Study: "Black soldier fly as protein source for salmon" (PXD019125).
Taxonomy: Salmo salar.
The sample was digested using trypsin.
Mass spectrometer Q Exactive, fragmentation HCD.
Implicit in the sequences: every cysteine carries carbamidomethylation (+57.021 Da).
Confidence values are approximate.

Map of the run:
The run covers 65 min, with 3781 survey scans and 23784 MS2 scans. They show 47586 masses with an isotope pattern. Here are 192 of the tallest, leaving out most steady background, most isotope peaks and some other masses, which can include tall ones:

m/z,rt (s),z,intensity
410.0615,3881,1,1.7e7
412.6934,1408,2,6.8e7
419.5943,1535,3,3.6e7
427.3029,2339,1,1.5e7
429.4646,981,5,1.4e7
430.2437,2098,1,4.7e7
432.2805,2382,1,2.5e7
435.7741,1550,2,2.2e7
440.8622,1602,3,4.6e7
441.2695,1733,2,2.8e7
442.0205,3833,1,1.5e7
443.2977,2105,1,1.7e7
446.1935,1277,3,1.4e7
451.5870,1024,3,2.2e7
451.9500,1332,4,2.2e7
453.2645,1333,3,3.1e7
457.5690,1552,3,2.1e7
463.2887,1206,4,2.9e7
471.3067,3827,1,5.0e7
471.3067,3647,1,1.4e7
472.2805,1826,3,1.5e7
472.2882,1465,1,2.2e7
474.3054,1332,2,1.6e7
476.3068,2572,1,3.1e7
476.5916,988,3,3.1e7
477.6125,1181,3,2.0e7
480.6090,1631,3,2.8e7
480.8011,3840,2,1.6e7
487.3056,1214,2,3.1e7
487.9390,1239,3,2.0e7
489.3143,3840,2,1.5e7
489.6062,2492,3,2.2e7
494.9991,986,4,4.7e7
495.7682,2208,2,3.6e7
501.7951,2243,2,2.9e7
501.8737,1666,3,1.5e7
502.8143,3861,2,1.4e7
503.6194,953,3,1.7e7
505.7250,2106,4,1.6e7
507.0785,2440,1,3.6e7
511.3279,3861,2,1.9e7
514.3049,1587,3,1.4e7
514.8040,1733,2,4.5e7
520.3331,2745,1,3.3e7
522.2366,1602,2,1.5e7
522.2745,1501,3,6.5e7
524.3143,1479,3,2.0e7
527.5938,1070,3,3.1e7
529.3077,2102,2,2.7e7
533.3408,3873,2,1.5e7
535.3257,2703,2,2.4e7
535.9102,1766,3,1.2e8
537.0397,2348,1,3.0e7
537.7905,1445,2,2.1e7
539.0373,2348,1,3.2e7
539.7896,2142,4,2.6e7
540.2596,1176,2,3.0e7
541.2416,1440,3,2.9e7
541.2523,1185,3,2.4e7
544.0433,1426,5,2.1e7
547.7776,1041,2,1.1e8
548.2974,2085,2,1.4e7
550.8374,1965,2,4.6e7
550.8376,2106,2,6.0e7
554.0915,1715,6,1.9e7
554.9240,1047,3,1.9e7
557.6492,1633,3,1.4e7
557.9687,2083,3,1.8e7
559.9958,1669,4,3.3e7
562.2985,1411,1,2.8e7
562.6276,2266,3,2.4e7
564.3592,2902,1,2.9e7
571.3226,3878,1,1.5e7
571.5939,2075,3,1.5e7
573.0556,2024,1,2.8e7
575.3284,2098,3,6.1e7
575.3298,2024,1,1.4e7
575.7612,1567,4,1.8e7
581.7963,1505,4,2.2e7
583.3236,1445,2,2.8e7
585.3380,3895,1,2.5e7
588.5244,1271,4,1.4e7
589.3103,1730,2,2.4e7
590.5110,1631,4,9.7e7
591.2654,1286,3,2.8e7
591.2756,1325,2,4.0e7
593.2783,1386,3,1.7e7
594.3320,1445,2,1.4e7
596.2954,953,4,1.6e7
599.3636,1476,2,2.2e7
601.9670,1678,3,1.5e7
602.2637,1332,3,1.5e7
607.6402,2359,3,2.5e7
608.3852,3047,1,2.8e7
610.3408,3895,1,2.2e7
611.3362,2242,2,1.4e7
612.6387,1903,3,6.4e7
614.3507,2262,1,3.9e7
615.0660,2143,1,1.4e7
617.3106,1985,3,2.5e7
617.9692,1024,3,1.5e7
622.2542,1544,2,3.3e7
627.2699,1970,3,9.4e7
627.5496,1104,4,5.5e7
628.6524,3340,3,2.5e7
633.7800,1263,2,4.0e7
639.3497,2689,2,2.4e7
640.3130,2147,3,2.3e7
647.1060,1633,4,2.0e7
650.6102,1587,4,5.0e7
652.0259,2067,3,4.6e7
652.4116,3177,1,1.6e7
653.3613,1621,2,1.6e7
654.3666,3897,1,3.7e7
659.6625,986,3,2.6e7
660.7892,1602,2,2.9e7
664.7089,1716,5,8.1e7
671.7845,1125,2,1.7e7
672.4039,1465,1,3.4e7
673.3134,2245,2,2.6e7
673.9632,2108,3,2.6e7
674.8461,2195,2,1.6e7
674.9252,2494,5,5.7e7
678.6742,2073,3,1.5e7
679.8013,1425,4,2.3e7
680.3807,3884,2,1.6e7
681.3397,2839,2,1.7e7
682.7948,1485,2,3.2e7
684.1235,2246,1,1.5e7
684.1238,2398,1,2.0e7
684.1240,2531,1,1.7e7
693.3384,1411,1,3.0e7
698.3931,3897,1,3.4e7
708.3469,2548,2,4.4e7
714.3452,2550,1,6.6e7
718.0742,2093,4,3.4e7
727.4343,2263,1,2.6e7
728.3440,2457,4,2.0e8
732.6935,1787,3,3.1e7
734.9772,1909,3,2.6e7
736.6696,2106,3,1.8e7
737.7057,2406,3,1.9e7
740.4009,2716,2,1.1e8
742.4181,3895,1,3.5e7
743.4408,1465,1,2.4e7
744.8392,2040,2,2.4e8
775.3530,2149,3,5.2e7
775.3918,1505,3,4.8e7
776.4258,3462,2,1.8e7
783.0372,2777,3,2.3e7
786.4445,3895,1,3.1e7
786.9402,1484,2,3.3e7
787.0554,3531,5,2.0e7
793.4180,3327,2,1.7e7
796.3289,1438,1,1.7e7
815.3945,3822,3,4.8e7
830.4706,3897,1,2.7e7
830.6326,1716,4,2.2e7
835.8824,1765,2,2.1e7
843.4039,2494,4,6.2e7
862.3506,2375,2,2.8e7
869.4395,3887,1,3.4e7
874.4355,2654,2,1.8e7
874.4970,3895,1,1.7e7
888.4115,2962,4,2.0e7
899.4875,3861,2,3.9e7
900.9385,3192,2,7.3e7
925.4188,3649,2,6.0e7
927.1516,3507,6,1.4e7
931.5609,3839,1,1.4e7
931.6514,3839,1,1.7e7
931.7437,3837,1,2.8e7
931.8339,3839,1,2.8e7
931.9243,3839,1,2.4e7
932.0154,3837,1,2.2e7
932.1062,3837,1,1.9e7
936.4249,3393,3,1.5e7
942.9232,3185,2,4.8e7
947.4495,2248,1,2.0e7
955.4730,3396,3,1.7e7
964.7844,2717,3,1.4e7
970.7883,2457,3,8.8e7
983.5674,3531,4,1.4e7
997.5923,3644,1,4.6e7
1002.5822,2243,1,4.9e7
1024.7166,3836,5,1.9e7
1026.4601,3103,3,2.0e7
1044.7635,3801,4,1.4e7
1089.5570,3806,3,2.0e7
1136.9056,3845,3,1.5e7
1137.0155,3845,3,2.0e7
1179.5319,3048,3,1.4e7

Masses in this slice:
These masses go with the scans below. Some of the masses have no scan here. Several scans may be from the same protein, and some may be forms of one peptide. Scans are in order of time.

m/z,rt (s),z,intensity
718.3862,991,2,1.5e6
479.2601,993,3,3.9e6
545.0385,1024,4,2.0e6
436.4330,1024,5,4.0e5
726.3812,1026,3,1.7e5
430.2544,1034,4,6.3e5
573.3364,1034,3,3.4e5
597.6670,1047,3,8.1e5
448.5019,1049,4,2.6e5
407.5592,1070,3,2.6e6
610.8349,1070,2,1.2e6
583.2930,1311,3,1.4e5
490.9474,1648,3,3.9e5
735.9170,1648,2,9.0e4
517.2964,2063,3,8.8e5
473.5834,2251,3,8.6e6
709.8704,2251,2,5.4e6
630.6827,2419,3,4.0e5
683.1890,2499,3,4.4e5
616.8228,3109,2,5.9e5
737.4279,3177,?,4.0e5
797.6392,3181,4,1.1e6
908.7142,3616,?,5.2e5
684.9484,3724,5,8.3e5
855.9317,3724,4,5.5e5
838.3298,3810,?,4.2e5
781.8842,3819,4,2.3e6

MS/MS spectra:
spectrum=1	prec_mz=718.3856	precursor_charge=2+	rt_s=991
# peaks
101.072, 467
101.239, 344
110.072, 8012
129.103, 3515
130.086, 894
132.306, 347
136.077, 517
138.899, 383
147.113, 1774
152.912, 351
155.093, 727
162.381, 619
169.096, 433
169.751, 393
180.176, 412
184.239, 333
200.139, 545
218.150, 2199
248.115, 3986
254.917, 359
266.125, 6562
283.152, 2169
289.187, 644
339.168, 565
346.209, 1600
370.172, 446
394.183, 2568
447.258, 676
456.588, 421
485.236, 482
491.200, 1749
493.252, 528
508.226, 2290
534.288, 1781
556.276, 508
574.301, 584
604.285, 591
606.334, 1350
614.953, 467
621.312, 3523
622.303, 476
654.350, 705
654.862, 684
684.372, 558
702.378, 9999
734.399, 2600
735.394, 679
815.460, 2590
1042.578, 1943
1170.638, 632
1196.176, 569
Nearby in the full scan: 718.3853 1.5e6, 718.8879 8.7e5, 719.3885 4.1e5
ID: GAHQNIIPASTGAAK, probability 99%
Source protein: Glyceraldehyde-3-phosphate dehydrogenase (LOC123723662, A0ABM3EU83)
Explained peaks:
101.072	a2
110.072	immonium H
129.103	y1-18
130.086	y1-17
147.113	y1
169.096	int(PA)
200.139	y2-18
218.150	y2
248.115	b3-18
266.125	b3
289.187	y3
346.209	y4
394.183	b4
447.258	y5
485.236	int(PASTGA)
491.200	b5-17
493.252	int(HQNI)
508.226	b5
534.288	y6
574.301	b12(2+)
604.285	b6-17
621.312	b6
654.350	y13(2+)
684.372	y8-18
702.378	y8
734.399	b7
815.460	y9
1042.578	y11
1170.638	y12

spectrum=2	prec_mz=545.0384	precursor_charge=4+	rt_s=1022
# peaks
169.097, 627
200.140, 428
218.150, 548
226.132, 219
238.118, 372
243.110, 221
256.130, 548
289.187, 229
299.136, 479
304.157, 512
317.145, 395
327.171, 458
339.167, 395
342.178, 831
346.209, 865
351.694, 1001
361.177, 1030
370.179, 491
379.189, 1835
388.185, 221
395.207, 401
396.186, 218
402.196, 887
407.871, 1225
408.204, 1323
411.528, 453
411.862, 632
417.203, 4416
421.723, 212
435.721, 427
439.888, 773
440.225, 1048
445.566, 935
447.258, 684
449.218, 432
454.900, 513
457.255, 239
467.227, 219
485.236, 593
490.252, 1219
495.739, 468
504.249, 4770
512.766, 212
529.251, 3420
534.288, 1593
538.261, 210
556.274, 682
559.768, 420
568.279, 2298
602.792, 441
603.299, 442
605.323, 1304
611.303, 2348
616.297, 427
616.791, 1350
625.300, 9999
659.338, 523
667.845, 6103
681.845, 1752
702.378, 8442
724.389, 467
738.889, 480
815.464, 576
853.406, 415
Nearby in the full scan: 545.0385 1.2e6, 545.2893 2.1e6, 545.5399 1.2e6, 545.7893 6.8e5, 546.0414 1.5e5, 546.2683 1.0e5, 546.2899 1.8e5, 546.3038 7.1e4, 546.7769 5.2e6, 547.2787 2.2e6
Relative to scan 1, this peptide measures about 741.37 Da heavier. The peaks in common include that scan's y2, y3, y4, y5, y6, y8 and y9.
ID: AWRDGRGAHQNIIPASTGAAK, probability 99%
Source protein: Glyceraldehyde-3-phosphate dehydrogenase (LOC123723662, A0ABM3EU83)
Explained peaks:
169.097	int(PA)
200.140	y2-18
218.150	y2
238.118	int(PAS-18)
243.110	int(QN)
256.130	int(PAS)
289.187	y3
317.145	int(ASTG)
346.209	y4
351.694	y8(2+)
379.189	b10(3+)
417.203	b11(3+)
435.721	b8(2+)
447.258	y5
454.900	b12(3+)
485.236	int(PASTGA)
495.739	b9-17(2+)
504.249	b9(2+)
529.251	b4
534.288	y6
559.768	b10-17(2+)
568.279	b10(2+)
605.323	y7
616.297	b11-18(2+)
616.791	b11-17(2+)
625.300	b11(2+)
681.845	b12(2+)
702.378	y8
815.464	y9
853.406	b8-17

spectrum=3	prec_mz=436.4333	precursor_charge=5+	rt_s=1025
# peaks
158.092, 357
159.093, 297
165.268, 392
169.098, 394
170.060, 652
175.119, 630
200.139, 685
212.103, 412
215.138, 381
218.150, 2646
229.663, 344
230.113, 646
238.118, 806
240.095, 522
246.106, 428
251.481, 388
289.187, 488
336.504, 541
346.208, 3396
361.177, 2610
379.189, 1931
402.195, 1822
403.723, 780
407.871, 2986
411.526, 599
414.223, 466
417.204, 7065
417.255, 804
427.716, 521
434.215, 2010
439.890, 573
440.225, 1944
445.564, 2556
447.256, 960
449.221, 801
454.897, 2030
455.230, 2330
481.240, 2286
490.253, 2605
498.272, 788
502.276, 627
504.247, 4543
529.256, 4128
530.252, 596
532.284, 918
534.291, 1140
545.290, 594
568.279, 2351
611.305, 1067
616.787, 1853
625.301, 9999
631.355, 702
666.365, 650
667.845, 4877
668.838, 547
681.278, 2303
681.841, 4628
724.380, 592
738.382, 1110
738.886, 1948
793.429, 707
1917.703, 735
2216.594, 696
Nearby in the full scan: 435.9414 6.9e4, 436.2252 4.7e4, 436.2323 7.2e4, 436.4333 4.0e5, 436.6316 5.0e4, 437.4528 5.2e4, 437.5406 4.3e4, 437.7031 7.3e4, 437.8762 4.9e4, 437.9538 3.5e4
ID: AWRDGRGAHQNIIPASTGAAK selected as M+1, probability 99%
Source protein: Glyceraldehyde-3-phosphate dehydrogenase (LOC123723662, A0ABM3EU83)
Explained peaks:
159.093	immonium W
169.098	int(PA)
200.139	y2-18
212.103	int(TGA-18)
218.150	y2
230.113	int(TGA)
289.187	y3
336.504	b9(3+)
346.208	y4
379.189	b10(3+)
414.223	b3
417.204	b11(3+)
447.256	y5
454.897	b12(3+)
455.230	b12(3+) M+1
504.247	b9(2+)
529.256	b4
534.291	y6
568.279	b10(2+)
616.787	b11-17(2+)
625.301	b11(2+)
681.841	b12(2+)
738.382	b13(2+)
738.886	b13(2+) M+1

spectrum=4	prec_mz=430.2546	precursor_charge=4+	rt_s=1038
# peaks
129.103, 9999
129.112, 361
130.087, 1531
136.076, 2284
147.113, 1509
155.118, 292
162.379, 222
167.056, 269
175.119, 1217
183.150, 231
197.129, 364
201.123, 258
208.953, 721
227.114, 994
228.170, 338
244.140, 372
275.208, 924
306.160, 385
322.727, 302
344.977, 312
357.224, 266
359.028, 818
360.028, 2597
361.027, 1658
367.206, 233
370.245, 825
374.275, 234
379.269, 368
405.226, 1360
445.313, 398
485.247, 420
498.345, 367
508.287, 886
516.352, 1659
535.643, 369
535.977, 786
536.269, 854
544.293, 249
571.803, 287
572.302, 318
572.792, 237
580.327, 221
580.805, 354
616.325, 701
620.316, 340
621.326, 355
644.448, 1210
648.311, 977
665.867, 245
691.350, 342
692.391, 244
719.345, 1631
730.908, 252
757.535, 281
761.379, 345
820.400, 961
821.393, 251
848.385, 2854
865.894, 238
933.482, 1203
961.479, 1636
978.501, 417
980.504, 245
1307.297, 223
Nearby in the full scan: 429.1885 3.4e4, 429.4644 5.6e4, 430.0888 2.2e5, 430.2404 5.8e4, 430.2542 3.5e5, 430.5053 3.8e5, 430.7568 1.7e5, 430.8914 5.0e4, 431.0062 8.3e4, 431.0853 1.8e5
ID: LSRPGSYAEIKAAVKK, probability 99%
Source protein: Glyceraldehyde-3-phosphate dehydrogenase (LOC123723662, A0ABM3EU83)
Explained peaks:
129.103	y1-18
129.112	immonium R
130.087	y1-17
136.076	immonium Y
147.113	y1
201.123	b2
275.208	y2
322.727	y6(2+)
357.224	b3
370.245	int(KAAV)
374.275	y3
379.269	y7(2+)
445.313	y4
516.352	y5
535.643	y15(3+)
580.327	b6-18
644.448	y6
757.535	y7
933.482	a9
961.479	b9

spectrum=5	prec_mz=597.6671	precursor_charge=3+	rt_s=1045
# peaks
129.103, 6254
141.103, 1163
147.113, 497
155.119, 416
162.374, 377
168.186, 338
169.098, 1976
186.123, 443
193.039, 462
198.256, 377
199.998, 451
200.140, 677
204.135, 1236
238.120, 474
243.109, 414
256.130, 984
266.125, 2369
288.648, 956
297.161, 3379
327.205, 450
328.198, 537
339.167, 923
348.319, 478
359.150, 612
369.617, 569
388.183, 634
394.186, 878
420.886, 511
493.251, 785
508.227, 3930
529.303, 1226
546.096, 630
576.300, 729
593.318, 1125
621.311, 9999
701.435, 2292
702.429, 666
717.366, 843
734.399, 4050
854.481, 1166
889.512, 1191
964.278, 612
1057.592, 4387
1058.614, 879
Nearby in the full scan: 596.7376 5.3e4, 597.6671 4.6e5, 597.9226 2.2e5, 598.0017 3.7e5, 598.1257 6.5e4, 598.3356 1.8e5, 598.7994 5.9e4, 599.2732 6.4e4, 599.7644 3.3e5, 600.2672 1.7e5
Relative to scan 1, this peptide measures about 355.22 Da heavier. The peaks in common include scan 1's b3, b4, b5, b6, b7 and y1. Shifted by that mass: scan 1's y4 to 701.435 (y8 here), y6 to 889.512 (y10 here), y8 to 1057.592 (y12 here).
ID: GAHQNIIPASTGAAKAVGK, probability 99%
Source protein: Glyceraldehyde-3-phosphate dehydrogenase (LOC123723662, A0ABM3EU83)
Explained peaks:
129.103	y1-18
141.103	int(PA-28)
147.113	y1
169.098	int(PA)
186.123	y2-18
200.140	int(AK)
204.135	y2
238.120	int(PAS-18)
243.109	int(QN)
256.130	int(PAS)
266.125	b3
328.198	int(GAAK)
394.186	b4
493.251	int(HQNI)
508.227	b5
529.303	y12(2+)
593.318	a6
621.311	b6
701.435	y8
717.366	b7-17
734.399	b7
889.512	y10
1057.592	y12

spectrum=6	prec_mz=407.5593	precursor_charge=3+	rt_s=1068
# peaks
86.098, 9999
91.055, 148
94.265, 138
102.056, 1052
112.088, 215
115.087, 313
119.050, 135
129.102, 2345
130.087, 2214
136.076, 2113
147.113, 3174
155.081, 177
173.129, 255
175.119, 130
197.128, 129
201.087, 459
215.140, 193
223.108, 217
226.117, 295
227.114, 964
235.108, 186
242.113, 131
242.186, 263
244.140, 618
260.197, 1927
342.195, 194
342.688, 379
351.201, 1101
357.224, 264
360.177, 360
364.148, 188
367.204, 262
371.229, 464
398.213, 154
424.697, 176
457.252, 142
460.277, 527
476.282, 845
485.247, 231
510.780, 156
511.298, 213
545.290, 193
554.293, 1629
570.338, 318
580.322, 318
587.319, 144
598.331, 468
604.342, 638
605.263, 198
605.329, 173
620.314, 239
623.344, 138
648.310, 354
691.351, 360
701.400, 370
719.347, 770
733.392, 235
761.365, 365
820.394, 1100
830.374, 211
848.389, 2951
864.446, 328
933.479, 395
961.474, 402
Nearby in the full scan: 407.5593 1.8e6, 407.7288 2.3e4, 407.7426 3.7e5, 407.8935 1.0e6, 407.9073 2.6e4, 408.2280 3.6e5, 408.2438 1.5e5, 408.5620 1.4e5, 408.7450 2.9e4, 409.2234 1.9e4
Compared with scan 4, the neutral mass is about 497.33 Da lighter. Shared peaks include scan 4's b3, b9 and y1. Moved by the same mass: scan 4's y7 to 260.197 (y2 here).
ID: LSRPGSYAEIK, probability 99%
Source protein: Glyceraldehyde-3-phosphate dehydrogenase (LOC123723662, A0ABM3EU83)
Explained peaks:
86.098	immonium L/I
102.056	immonium E
112.088	immonium R-17
129.102	y1-18
130.087	y1-17
136.076	immonium Y
147.113	y1
155.081	int(PG)
173.129	a2
201.087	int(AE)
235.108	int(YA)
242.113	int(PGS)
242.186	y2-18
244.140	int(SR)
260.197	y2
357.224	b3
364.148	int(YAE)
371.229	y3-18
398.213	int(SRPG)
460.277	y4
510.780	y9(2+)
511.298	b5
545.290	y10-18(2+)
554.293	y10(2+)
570.338	a6
580.322	b6-18
598.331	b6
605.329	y5-18
623.344	y5
864.446	y8
933.479	a9
961.474	b9

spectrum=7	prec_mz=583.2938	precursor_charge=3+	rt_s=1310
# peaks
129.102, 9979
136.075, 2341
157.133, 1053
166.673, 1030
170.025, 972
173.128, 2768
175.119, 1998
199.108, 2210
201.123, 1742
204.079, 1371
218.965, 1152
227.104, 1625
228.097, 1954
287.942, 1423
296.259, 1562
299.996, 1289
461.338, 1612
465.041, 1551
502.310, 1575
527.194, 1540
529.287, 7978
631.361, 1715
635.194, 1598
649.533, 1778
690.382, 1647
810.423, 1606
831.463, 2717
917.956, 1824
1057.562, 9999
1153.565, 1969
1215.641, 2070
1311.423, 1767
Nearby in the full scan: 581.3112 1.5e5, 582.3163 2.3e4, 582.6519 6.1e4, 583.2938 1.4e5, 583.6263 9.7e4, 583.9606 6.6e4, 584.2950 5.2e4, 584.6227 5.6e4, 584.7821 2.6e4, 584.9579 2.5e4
ID: ACSLTGTPESIEQAKR, probability 90%
Source protein: Far upstream element-binding protein 3 isoform X1 (LOC100196681, A0A1S3R522)
Explained peaks:
175.119	y1
204.079	a2
502.310	y4
529.287	y9(2+)
631.361	y5
831.463	y7
1057.562	y9
1215.641	y11

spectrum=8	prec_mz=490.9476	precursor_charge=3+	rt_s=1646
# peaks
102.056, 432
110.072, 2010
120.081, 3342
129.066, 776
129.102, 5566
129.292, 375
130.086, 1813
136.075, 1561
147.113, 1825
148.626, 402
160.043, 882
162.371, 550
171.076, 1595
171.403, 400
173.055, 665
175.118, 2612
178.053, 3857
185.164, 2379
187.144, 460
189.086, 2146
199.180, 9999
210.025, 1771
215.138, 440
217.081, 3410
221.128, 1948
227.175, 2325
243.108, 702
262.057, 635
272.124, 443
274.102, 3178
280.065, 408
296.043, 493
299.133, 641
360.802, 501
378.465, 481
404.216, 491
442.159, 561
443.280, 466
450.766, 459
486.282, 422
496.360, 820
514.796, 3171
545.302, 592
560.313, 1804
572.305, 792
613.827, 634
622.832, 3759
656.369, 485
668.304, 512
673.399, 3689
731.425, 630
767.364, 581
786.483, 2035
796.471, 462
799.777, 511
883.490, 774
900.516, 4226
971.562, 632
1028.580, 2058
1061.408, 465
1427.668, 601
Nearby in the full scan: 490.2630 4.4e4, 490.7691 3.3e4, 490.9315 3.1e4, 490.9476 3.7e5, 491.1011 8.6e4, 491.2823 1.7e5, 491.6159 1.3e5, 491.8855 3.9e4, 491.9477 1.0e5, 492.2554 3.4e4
ID: IITDGANILRQEK, probability 99%
Source protein: Serine/threonine-protein phosphatase (LOC106568136, A0A1S3LSZ3)
Explained peaks:
102.056	immonium E
129.066	int(GA)
129.102	y1-18
130.086	y1-17
147.113	y1
173.055	int(DG)
187.144	int(IT-28)
189.086	int(TD-28)
199.180	a2
215.138	int(IT)
217.081	int(TD)
227.175	b2
243.108	int(GAN)
274.102	int(TDG)
404.216	y3
450.766	y7(2+)
486.282	y8(2+)
514.796	y9(2+)
560.313	y4
572.305	y10(2+)
613.827	y11-18(2+)
622.832	y11(2+)
656.369	y5-17
673.399	y5
786.483	y6
883.490	y7-17
900.516	y7
971.562	y8
1028.580	y9

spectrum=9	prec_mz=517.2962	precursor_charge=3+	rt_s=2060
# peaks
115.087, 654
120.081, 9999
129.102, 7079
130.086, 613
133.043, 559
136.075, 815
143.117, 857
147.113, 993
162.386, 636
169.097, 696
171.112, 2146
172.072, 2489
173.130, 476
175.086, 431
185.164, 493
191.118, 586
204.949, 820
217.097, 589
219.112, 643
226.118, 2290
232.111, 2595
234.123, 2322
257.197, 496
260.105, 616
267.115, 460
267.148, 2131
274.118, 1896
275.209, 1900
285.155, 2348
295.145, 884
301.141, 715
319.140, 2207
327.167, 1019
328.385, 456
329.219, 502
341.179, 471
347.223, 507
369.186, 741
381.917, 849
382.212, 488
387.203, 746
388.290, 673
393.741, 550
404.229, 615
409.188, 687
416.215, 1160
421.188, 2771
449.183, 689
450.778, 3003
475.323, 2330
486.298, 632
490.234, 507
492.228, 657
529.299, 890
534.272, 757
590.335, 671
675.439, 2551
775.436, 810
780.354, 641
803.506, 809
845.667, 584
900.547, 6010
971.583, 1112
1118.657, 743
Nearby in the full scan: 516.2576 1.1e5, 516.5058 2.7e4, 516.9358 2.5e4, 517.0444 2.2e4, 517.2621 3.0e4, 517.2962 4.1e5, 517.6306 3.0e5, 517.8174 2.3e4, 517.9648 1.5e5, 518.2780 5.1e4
ID: LGNFFAPQTVSIKK, probability 99%
Source protein: Ras GTPase-activating-like protein IQGAP1 (LOC100380768, A0A1S3KW45)
Explained peaks:
120.081	immonium F
129.102	y1-18
130.086	y1-17
143.117	a2
147.113	y1
169.097	int(AP)
171.112	b2
172.072	int(GN)
191.118	int(FA-28)
219.112	int(FA)
226.118	int(PQ)
257.197	y2-18
267.148	b3-18
275.209	y2
285.155	b3
295.145	int(FF)
319.140	int(GNF)
327.167	int(PQT)
329.219	y6-18(2+)
388.290	y3
393.741	y7-17(2+)
409.188	int(NFF)
416.215	int(QTVS)
450.778	y8(2+)
475.323	y4
486.298	y9(2+)
675.439	y6
775.436	precursor(2+)
900.547	y8
971.583	y9
1118.657	y10

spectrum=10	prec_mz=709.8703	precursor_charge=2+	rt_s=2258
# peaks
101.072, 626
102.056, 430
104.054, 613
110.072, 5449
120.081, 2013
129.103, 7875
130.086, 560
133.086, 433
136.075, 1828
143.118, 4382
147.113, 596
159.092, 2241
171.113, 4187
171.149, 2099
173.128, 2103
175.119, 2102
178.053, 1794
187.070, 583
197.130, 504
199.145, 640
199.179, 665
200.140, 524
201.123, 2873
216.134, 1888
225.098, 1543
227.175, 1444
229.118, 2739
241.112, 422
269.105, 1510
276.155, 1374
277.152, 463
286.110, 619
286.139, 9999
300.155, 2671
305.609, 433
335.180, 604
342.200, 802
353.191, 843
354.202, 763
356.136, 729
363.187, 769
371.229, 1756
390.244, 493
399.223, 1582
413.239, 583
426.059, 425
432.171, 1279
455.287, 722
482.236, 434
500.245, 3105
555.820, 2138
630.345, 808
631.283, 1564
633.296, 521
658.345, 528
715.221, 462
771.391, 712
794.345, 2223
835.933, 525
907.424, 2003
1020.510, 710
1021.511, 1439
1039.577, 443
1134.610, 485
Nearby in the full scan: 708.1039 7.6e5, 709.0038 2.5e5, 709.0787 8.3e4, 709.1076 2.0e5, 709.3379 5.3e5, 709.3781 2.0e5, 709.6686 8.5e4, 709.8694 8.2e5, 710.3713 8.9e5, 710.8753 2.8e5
ID: VADLLLYMHSKE, probability 99%
Source protein: Glyceraldehyde-3-phosphate dehydrogenase (LOC123723662, A0ABM3EU83)
Explained peaks:
102.056	immonium E
104.054	immonium M
110.072	immonium H
136.075	immonium Y
143.118	a2
171.113	b2
187.070	int(AD)
199.179	int(LL-28)
201.123	int(DL-28)
216.134	int(SK)
225.098	int(HS)
227.175	int(LL)
229.118	int(DL)
241.112	int(MH-28)
269.105	int(MH)
276.155	y2
277.152	int(LY)
286.139	b3
300.155	int(ADL)
335.180	int(HSK-18)
342.200	int(DLL)
353.191	int(HSK)
356.136	int(MHS)
363.187	y3
371.229	a4
399.223	b4
413.239	int(ADLL)
432.171	int(YMH)
455.287	int(DLLL)
482.236	y4-18
500.245	y4
631.283	y5
794.345	y6
907.424	y7
1020.510	y8

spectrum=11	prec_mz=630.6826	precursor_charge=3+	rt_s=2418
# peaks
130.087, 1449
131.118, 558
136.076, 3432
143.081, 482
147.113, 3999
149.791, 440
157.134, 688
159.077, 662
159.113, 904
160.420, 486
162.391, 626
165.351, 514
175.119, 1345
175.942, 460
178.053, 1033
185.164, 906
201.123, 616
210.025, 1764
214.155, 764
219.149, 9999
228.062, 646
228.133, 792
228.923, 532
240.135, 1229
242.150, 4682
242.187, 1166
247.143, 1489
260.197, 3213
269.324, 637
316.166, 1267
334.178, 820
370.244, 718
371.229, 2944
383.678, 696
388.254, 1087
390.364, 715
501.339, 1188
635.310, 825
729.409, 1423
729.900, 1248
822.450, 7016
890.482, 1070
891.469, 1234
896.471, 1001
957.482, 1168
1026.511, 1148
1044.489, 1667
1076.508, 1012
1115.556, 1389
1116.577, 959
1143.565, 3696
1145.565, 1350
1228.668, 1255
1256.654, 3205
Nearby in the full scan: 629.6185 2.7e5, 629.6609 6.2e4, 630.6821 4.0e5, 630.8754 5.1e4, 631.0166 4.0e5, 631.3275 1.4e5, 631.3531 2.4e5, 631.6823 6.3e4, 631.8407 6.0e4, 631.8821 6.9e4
ID: VFSVLREENESVLQLK, probability 90%
Source protein: Serine/threonine-protein phosphatase (LOC106568136, A0A1S3LSZ3)
Explained peaks:
130.087	y1-17
147.113	y1
214.155	int(LQ-28)
219.149	a2
242.150	int(LQ)
242.187	y2-18
247.143	b2
260.197	y2
316.166	b3-18
334.178	b3
370.244	y3-18
371.229	y3-17
388.254	y3
501.339	y4
822.450	y14(2+)

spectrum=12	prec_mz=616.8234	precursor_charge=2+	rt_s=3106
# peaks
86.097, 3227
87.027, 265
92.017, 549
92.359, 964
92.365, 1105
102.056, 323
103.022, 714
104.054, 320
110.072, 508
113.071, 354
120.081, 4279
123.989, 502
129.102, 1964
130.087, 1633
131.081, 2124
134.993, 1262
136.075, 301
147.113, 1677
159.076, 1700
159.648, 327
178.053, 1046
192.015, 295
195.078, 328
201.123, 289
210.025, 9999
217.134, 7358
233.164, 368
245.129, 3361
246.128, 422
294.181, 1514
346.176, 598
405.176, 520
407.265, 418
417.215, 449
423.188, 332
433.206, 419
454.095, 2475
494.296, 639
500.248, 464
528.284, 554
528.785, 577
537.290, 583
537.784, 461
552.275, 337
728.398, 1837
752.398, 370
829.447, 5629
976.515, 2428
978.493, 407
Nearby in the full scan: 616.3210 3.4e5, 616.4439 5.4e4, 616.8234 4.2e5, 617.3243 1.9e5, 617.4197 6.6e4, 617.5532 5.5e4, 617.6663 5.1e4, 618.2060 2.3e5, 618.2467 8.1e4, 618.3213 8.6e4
ID: ASPFTSFSLFK selected as M+1, probability 99%
Source protein: Fibrous sheath CABYR-binding protein-like isoform X5 (LOC106572634, A0A1S3MHV3)
Explained peaks:
86.097	immonium L/I
120.081	immonium F
129.102	y1-18
130.087	y1-17
131.081	a2
147.113	y1
159.076	b2
201.123	int(SL)
217.134	int(PF-28)
245.129	int(PF)
294.181	y2
346.176	int(PFT)
407.265	y3
423.188	int(TSFS)
433.206	int(SPFT)
494.296	y4
528.284	y9-18(2+)
528.785	y9-18(2+) M+1
537.290	y9(2+)
728.398	y6
829.447	y7
976.515	y8

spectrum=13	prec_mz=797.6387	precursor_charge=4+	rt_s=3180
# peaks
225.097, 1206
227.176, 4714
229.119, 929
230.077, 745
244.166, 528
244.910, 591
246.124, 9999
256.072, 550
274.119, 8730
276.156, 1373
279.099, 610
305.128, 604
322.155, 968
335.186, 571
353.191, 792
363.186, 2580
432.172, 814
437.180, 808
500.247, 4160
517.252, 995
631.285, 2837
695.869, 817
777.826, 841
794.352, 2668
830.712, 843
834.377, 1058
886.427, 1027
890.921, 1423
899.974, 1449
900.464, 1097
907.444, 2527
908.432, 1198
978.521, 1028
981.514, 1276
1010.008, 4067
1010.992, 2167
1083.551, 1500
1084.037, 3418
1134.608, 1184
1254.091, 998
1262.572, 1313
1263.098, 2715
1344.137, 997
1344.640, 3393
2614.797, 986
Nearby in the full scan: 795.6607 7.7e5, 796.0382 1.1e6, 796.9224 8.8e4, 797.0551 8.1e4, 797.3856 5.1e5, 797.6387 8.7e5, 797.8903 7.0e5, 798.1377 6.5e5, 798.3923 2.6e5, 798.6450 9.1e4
ID: LISWYDNEFGYSHRVADLLLYMHSKE selected as M+1, probability 75% / LISWYDN[Deamidated]EFGYSHRVADLLLYMHSKE, probability 10%
A deamidated peptide is hard to tell from a heavier isotope of the unmodified one.
Source protein: Glyceraldehyde-3-phosphate dehydrogenase (LOC123723662, A0ABM3EU83)
Explained peaks, assuming the first:
225.097	int(SH)
227.176	b2
229.119	int(DL)
230.077	int(DN)
246.124	int(SW-28)
274.119	int(SW)
276.156	y2
279.099	int(YD)
335.186	int(HSK-18)
353.191	int(HSK)
363.186	y3
432.172	int(YMH)
437.180	int(SWY)
500.247	y4
631.285	y5
794.352	y6
899.974	y15(2+)
907.444	y7
981.514	y16(2+)
1010.008	y17(2+)
1083.551	y18(2+)
1084.037	b18(2+)
1254.091	y21-17(2+)
1344.137	b22(2+)
1344.640	b22(2+) M+1

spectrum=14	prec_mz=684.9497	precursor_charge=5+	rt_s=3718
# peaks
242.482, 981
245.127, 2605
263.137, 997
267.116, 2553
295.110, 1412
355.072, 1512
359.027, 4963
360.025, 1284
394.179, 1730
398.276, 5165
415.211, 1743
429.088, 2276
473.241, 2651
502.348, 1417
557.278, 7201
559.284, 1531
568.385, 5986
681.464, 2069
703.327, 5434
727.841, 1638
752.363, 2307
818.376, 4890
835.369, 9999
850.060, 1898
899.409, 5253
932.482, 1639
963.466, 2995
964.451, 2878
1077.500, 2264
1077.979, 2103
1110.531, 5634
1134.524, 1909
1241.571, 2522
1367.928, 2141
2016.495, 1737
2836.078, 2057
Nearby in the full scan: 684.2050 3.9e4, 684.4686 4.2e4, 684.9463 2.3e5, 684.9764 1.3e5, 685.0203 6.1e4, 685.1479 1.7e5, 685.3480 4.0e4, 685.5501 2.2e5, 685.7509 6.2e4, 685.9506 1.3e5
ID: GIKVVAINDPFIDLQYMVYMFKYDSTHGR, probability 90%
Source protein: Glyceraldehyde-3-phosphate dehydrogenase (LOC123723662, A0ABM3EU83)
Explained peaks:
245.127	int(PF)
263.137	int(VY)
267.116	int(YM-28)
295.110	int(YM)
394.179	int(YMV)
398.276	b4
473.241	int(DPFI)
557.278	y5
568.385	b6
681.464	b7
752.363	y12(2+)
835.369	y7
899.409	y14(2+)
963.466	y8
1077.500	y17(2+)
1110.531	y9
1241.571	y10

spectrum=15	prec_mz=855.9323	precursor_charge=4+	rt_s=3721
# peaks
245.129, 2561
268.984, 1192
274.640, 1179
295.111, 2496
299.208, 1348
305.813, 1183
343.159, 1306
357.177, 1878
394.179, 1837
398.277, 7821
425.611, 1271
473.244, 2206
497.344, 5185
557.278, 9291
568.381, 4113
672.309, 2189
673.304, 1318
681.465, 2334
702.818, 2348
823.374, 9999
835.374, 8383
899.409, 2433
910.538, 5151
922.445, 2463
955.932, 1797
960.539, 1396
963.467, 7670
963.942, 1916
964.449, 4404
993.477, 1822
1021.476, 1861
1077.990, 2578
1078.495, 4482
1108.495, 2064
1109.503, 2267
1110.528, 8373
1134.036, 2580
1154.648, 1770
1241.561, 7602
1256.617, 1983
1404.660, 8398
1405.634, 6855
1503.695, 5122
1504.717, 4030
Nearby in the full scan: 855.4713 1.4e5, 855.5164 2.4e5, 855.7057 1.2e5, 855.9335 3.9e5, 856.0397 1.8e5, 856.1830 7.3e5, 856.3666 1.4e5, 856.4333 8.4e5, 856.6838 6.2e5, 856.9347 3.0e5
The same neutral mass as scan 14, in a different charge state and at about the same time. Recurring here: scan 14's b6, b7, y5, y7, y8, y9, y10 and y14(2+).
ID: GIKVVAINDPFIDLQYMVYMFKYDSTHGR, probability 99%
Source protein: Glyceraldehyde-3-phosphate dehydrogenase (LOC123723662, A0ABM3EU83)
Explained peaks:
245.129	int(PF)
295.111	int(YM)
299.208	b3
343.159	int(IND)
357.177	int(DLQ)
394.179	int(YMV)
398.277	b4
497.344	b5
557.278	y5
568.381	b6
672.309	y6
681.465	b7
702.818	y11(2+)
835.374	y7
899.409	y14(2+)
910.538	b9
963.467	y8
1110.528	y9
1134.036	y18(2+)
1154.648	b11
1241.561	y10
1404.660	y11
1503.695	y12

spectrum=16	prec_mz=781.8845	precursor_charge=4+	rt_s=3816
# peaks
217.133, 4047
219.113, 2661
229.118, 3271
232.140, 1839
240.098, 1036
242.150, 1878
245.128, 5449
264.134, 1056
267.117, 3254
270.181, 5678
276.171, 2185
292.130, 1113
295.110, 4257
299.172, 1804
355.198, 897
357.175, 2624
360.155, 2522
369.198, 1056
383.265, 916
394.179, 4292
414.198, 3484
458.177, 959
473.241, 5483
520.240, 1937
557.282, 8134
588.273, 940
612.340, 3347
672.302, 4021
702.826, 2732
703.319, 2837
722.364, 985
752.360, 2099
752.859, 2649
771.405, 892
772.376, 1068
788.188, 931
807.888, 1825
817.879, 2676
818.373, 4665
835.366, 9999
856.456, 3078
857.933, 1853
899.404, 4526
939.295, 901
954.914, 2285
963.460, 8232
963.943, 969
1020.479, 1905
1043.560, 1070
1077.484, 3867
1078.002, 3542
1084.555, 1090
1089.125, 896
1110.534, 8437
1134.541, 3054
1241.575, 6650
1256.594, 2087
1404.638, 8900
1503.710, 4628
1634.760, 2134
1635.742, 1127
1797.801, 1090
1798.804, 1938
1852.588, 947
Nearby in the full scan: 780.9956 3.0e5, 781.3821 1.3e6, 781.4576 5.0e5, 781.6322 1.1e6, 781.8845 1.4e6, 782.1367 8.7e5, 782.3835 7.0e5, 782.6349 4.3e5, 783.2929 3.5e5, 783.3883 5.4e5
ID: VVAINDPFIDLQYMVYMFKYDSTHGR selected as M+2, probability 85% / VVAINDPFIDLQ[Deamidated]YMVYMFKYDSTHGR selected as M+1, probability 15%
A deamidated peptide is hard to tell from a heavier isotope of the unmodified one.
Source protein: Glyceraldehyde-3-phosphate dehydrogenase (LOC123723662, A0ABM3EU83)
Explained peaks, assuming the first:
217.133	int(PF-28)
229.118	int(ID)
232.140	y2
242.150	int(LQ)
245.128	int(PF)
264.134	int(QY-28)
267.117	int(YM-28)
270.181	b3
276.171	int(FK)
292.130	int(QY)
295.110	int(YM)
299.172	int(AIN)
357.175	int(DLQ)
360.155	int(DPF)
369.198	y3
383.265	b4
394.179	int(YMV)
414.198	int(AIND)
473.241	int(DPFI)
520.240	int(DLQY)
557.282	y5
612.340	b6
672.302	y6
702.826	y11(2+)
752.360	y12(2+)
752.859	y12(2+) M+1
817.879	y13(2+)
818.373	y13(2+) M+1
835.366	y7
856.456	b8
899.404	y14(2+)
954.914	y15-17(2+)
963.460	y8
1077.484	y17(2+)
1084.555	b10
1110.534	y9
1241.575	y10
1404.638	y11
1503.710	y12
1634.760	y13
1797.801	y14
1798.804	y14 M+1

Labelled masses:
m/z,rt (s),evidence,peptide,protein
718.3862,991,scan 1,GAHQNIIPASTGAAK,Glyceraldehyde-3-phosphate dehydrogenase (A0ABM3EU83)
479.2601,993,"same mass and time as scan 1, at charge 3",GAHQNIIPASTGAAK,Glyceraldehyde-3-phosphate dehydrogenase (A0ABM3EU83)
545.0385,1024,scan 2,AWRDGRGAHQNIIPASTGAAK,Glyceraldehyde-3-phosphate dehydrogenase (A0ABM3EU83)
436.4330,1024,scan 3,AWRDGRGAHQNIIPASTGAAK selected as M+1,Glyceraldehyde-3-phosphate dehydrogenase (A0ABM3EU83)
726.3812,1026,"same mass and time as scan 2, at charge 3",AWRDGRGAHQNIIPASTGAAK,Glyceraldehyde-3-phosphate dehydrogenase (A0ABM3EU83)
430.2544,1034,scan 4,LSRPGSYAEIKAAVKK,Glyceraldehyde-3-phosphate dehydrogenase (A0ABM3EU83)
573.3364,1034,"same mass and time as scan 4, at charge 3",LSRPGSYAEIKAAVKK,Glyceraldehyde-3-phosphate dehydrogenase (A0ABM3EU83)
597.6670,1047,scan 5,GAHQNIIPASTGAAKAVGK,Glyceraldehyde-3-phosphate dehydrogenase (A0ABM3EU83)
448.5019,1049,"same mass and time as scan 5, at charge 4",GAHQNIIPASTGAAKAVGK,Glyceraldehyde-3-phosphate dehydrogenase (A0ABM3EU83)
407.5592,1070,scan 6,LSRPGSYAEIK,Glyceraldehyde-3-phosphate dehydrogenase (A0ABM3EU83)
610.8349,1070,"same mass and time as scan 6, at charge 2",LSRPGSYAEIK,Glyceraldehyde-3-phosphate dehydrogenase (A0ABM3EU83)
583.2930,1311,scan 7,ACSLTGTPESIEQAKR,Far upstream element-binding protein 3 isoform X1 (A0A1S3R522)
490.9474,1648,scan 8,IITDGANILRQEK,Serine/threonine-protein phosphatase (A0A1S3LSZ3)
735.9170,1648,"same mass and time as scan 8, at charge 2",IITDGANILRQEK,Serine/threonine-protein phosphatase (A0A1S3LSZ3)
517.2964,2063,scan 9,LGNFFAPQTVSIKK,Ras GTPase-activating-like protein IQGAP1 (A0A1S3KW45)
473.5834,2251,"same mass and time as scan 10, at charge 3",VADLLLYMHSKE,Glyceraldehyde-3-phosphate dehydrogenase (A0ABM3EU83)
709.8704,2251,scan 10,VADLLLYMHSKE,Glyceraldehyde-3-phosphate dehydrogenase (A0ABM3EU83)
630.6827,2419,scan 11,VFSVLREENESVLQLK,Serine/threonine-protein phosphatase (A0A1S3LSZ3)
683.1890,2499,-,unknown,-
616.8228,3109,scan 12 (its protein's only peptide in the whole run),ASPFTSFSLFK selected as M+1,Fibrous sheath CABYR-binding protein-like isoform X5 (A0A1S3MHV3) (rests on one peptide)
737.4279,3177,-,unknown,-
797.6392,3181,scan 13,LISWYDNEFGYSHRVADLLLYMHSKE selected as M+1 (uncertain),Glyceraldehyde-3-phosphate dehydrogenase (A0ABM3EU83)
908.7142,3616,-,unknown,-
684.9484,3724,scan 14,GIKVVAINDPFIDLQYMVYMFKYDSTHGR,Glyceraldehyde-3-phosphate dehydrogenase (A0ABM3EU83)
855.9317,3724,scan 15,GIKVVAINDPFIDLQYMVYMFKYDSTHGR,Glyceraldehyde-3-phosphate dehydrogenase (A0ABM3EU83)
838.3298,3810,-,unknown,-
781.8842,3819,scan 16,VVAINDPFIDLQYMVYMFKYDSTHGR selected as M+2,Glyceraldehyde-3-phosphate dehydrogenase (A0ABM3EU83)

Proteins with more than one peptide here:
- Scans 1, 2, 3, 4, 5, 6, 10, 13, 14, 15 and 16: 9 peptides of Glyceraldehyde-3-phosphate dehydrogenase (LOC123723662, A0ABM3EU83). These scans cover residues 46-74, 215-239, 269-284 and 330-355 of its 355 residues.
- Scans 8 and 11: 2 peptides of Serine/threonine-protein phosphatase (LOC106568136, A0A1S3LSZ3). These scans cover residues 64-76 and 410-425 of its 511 residues.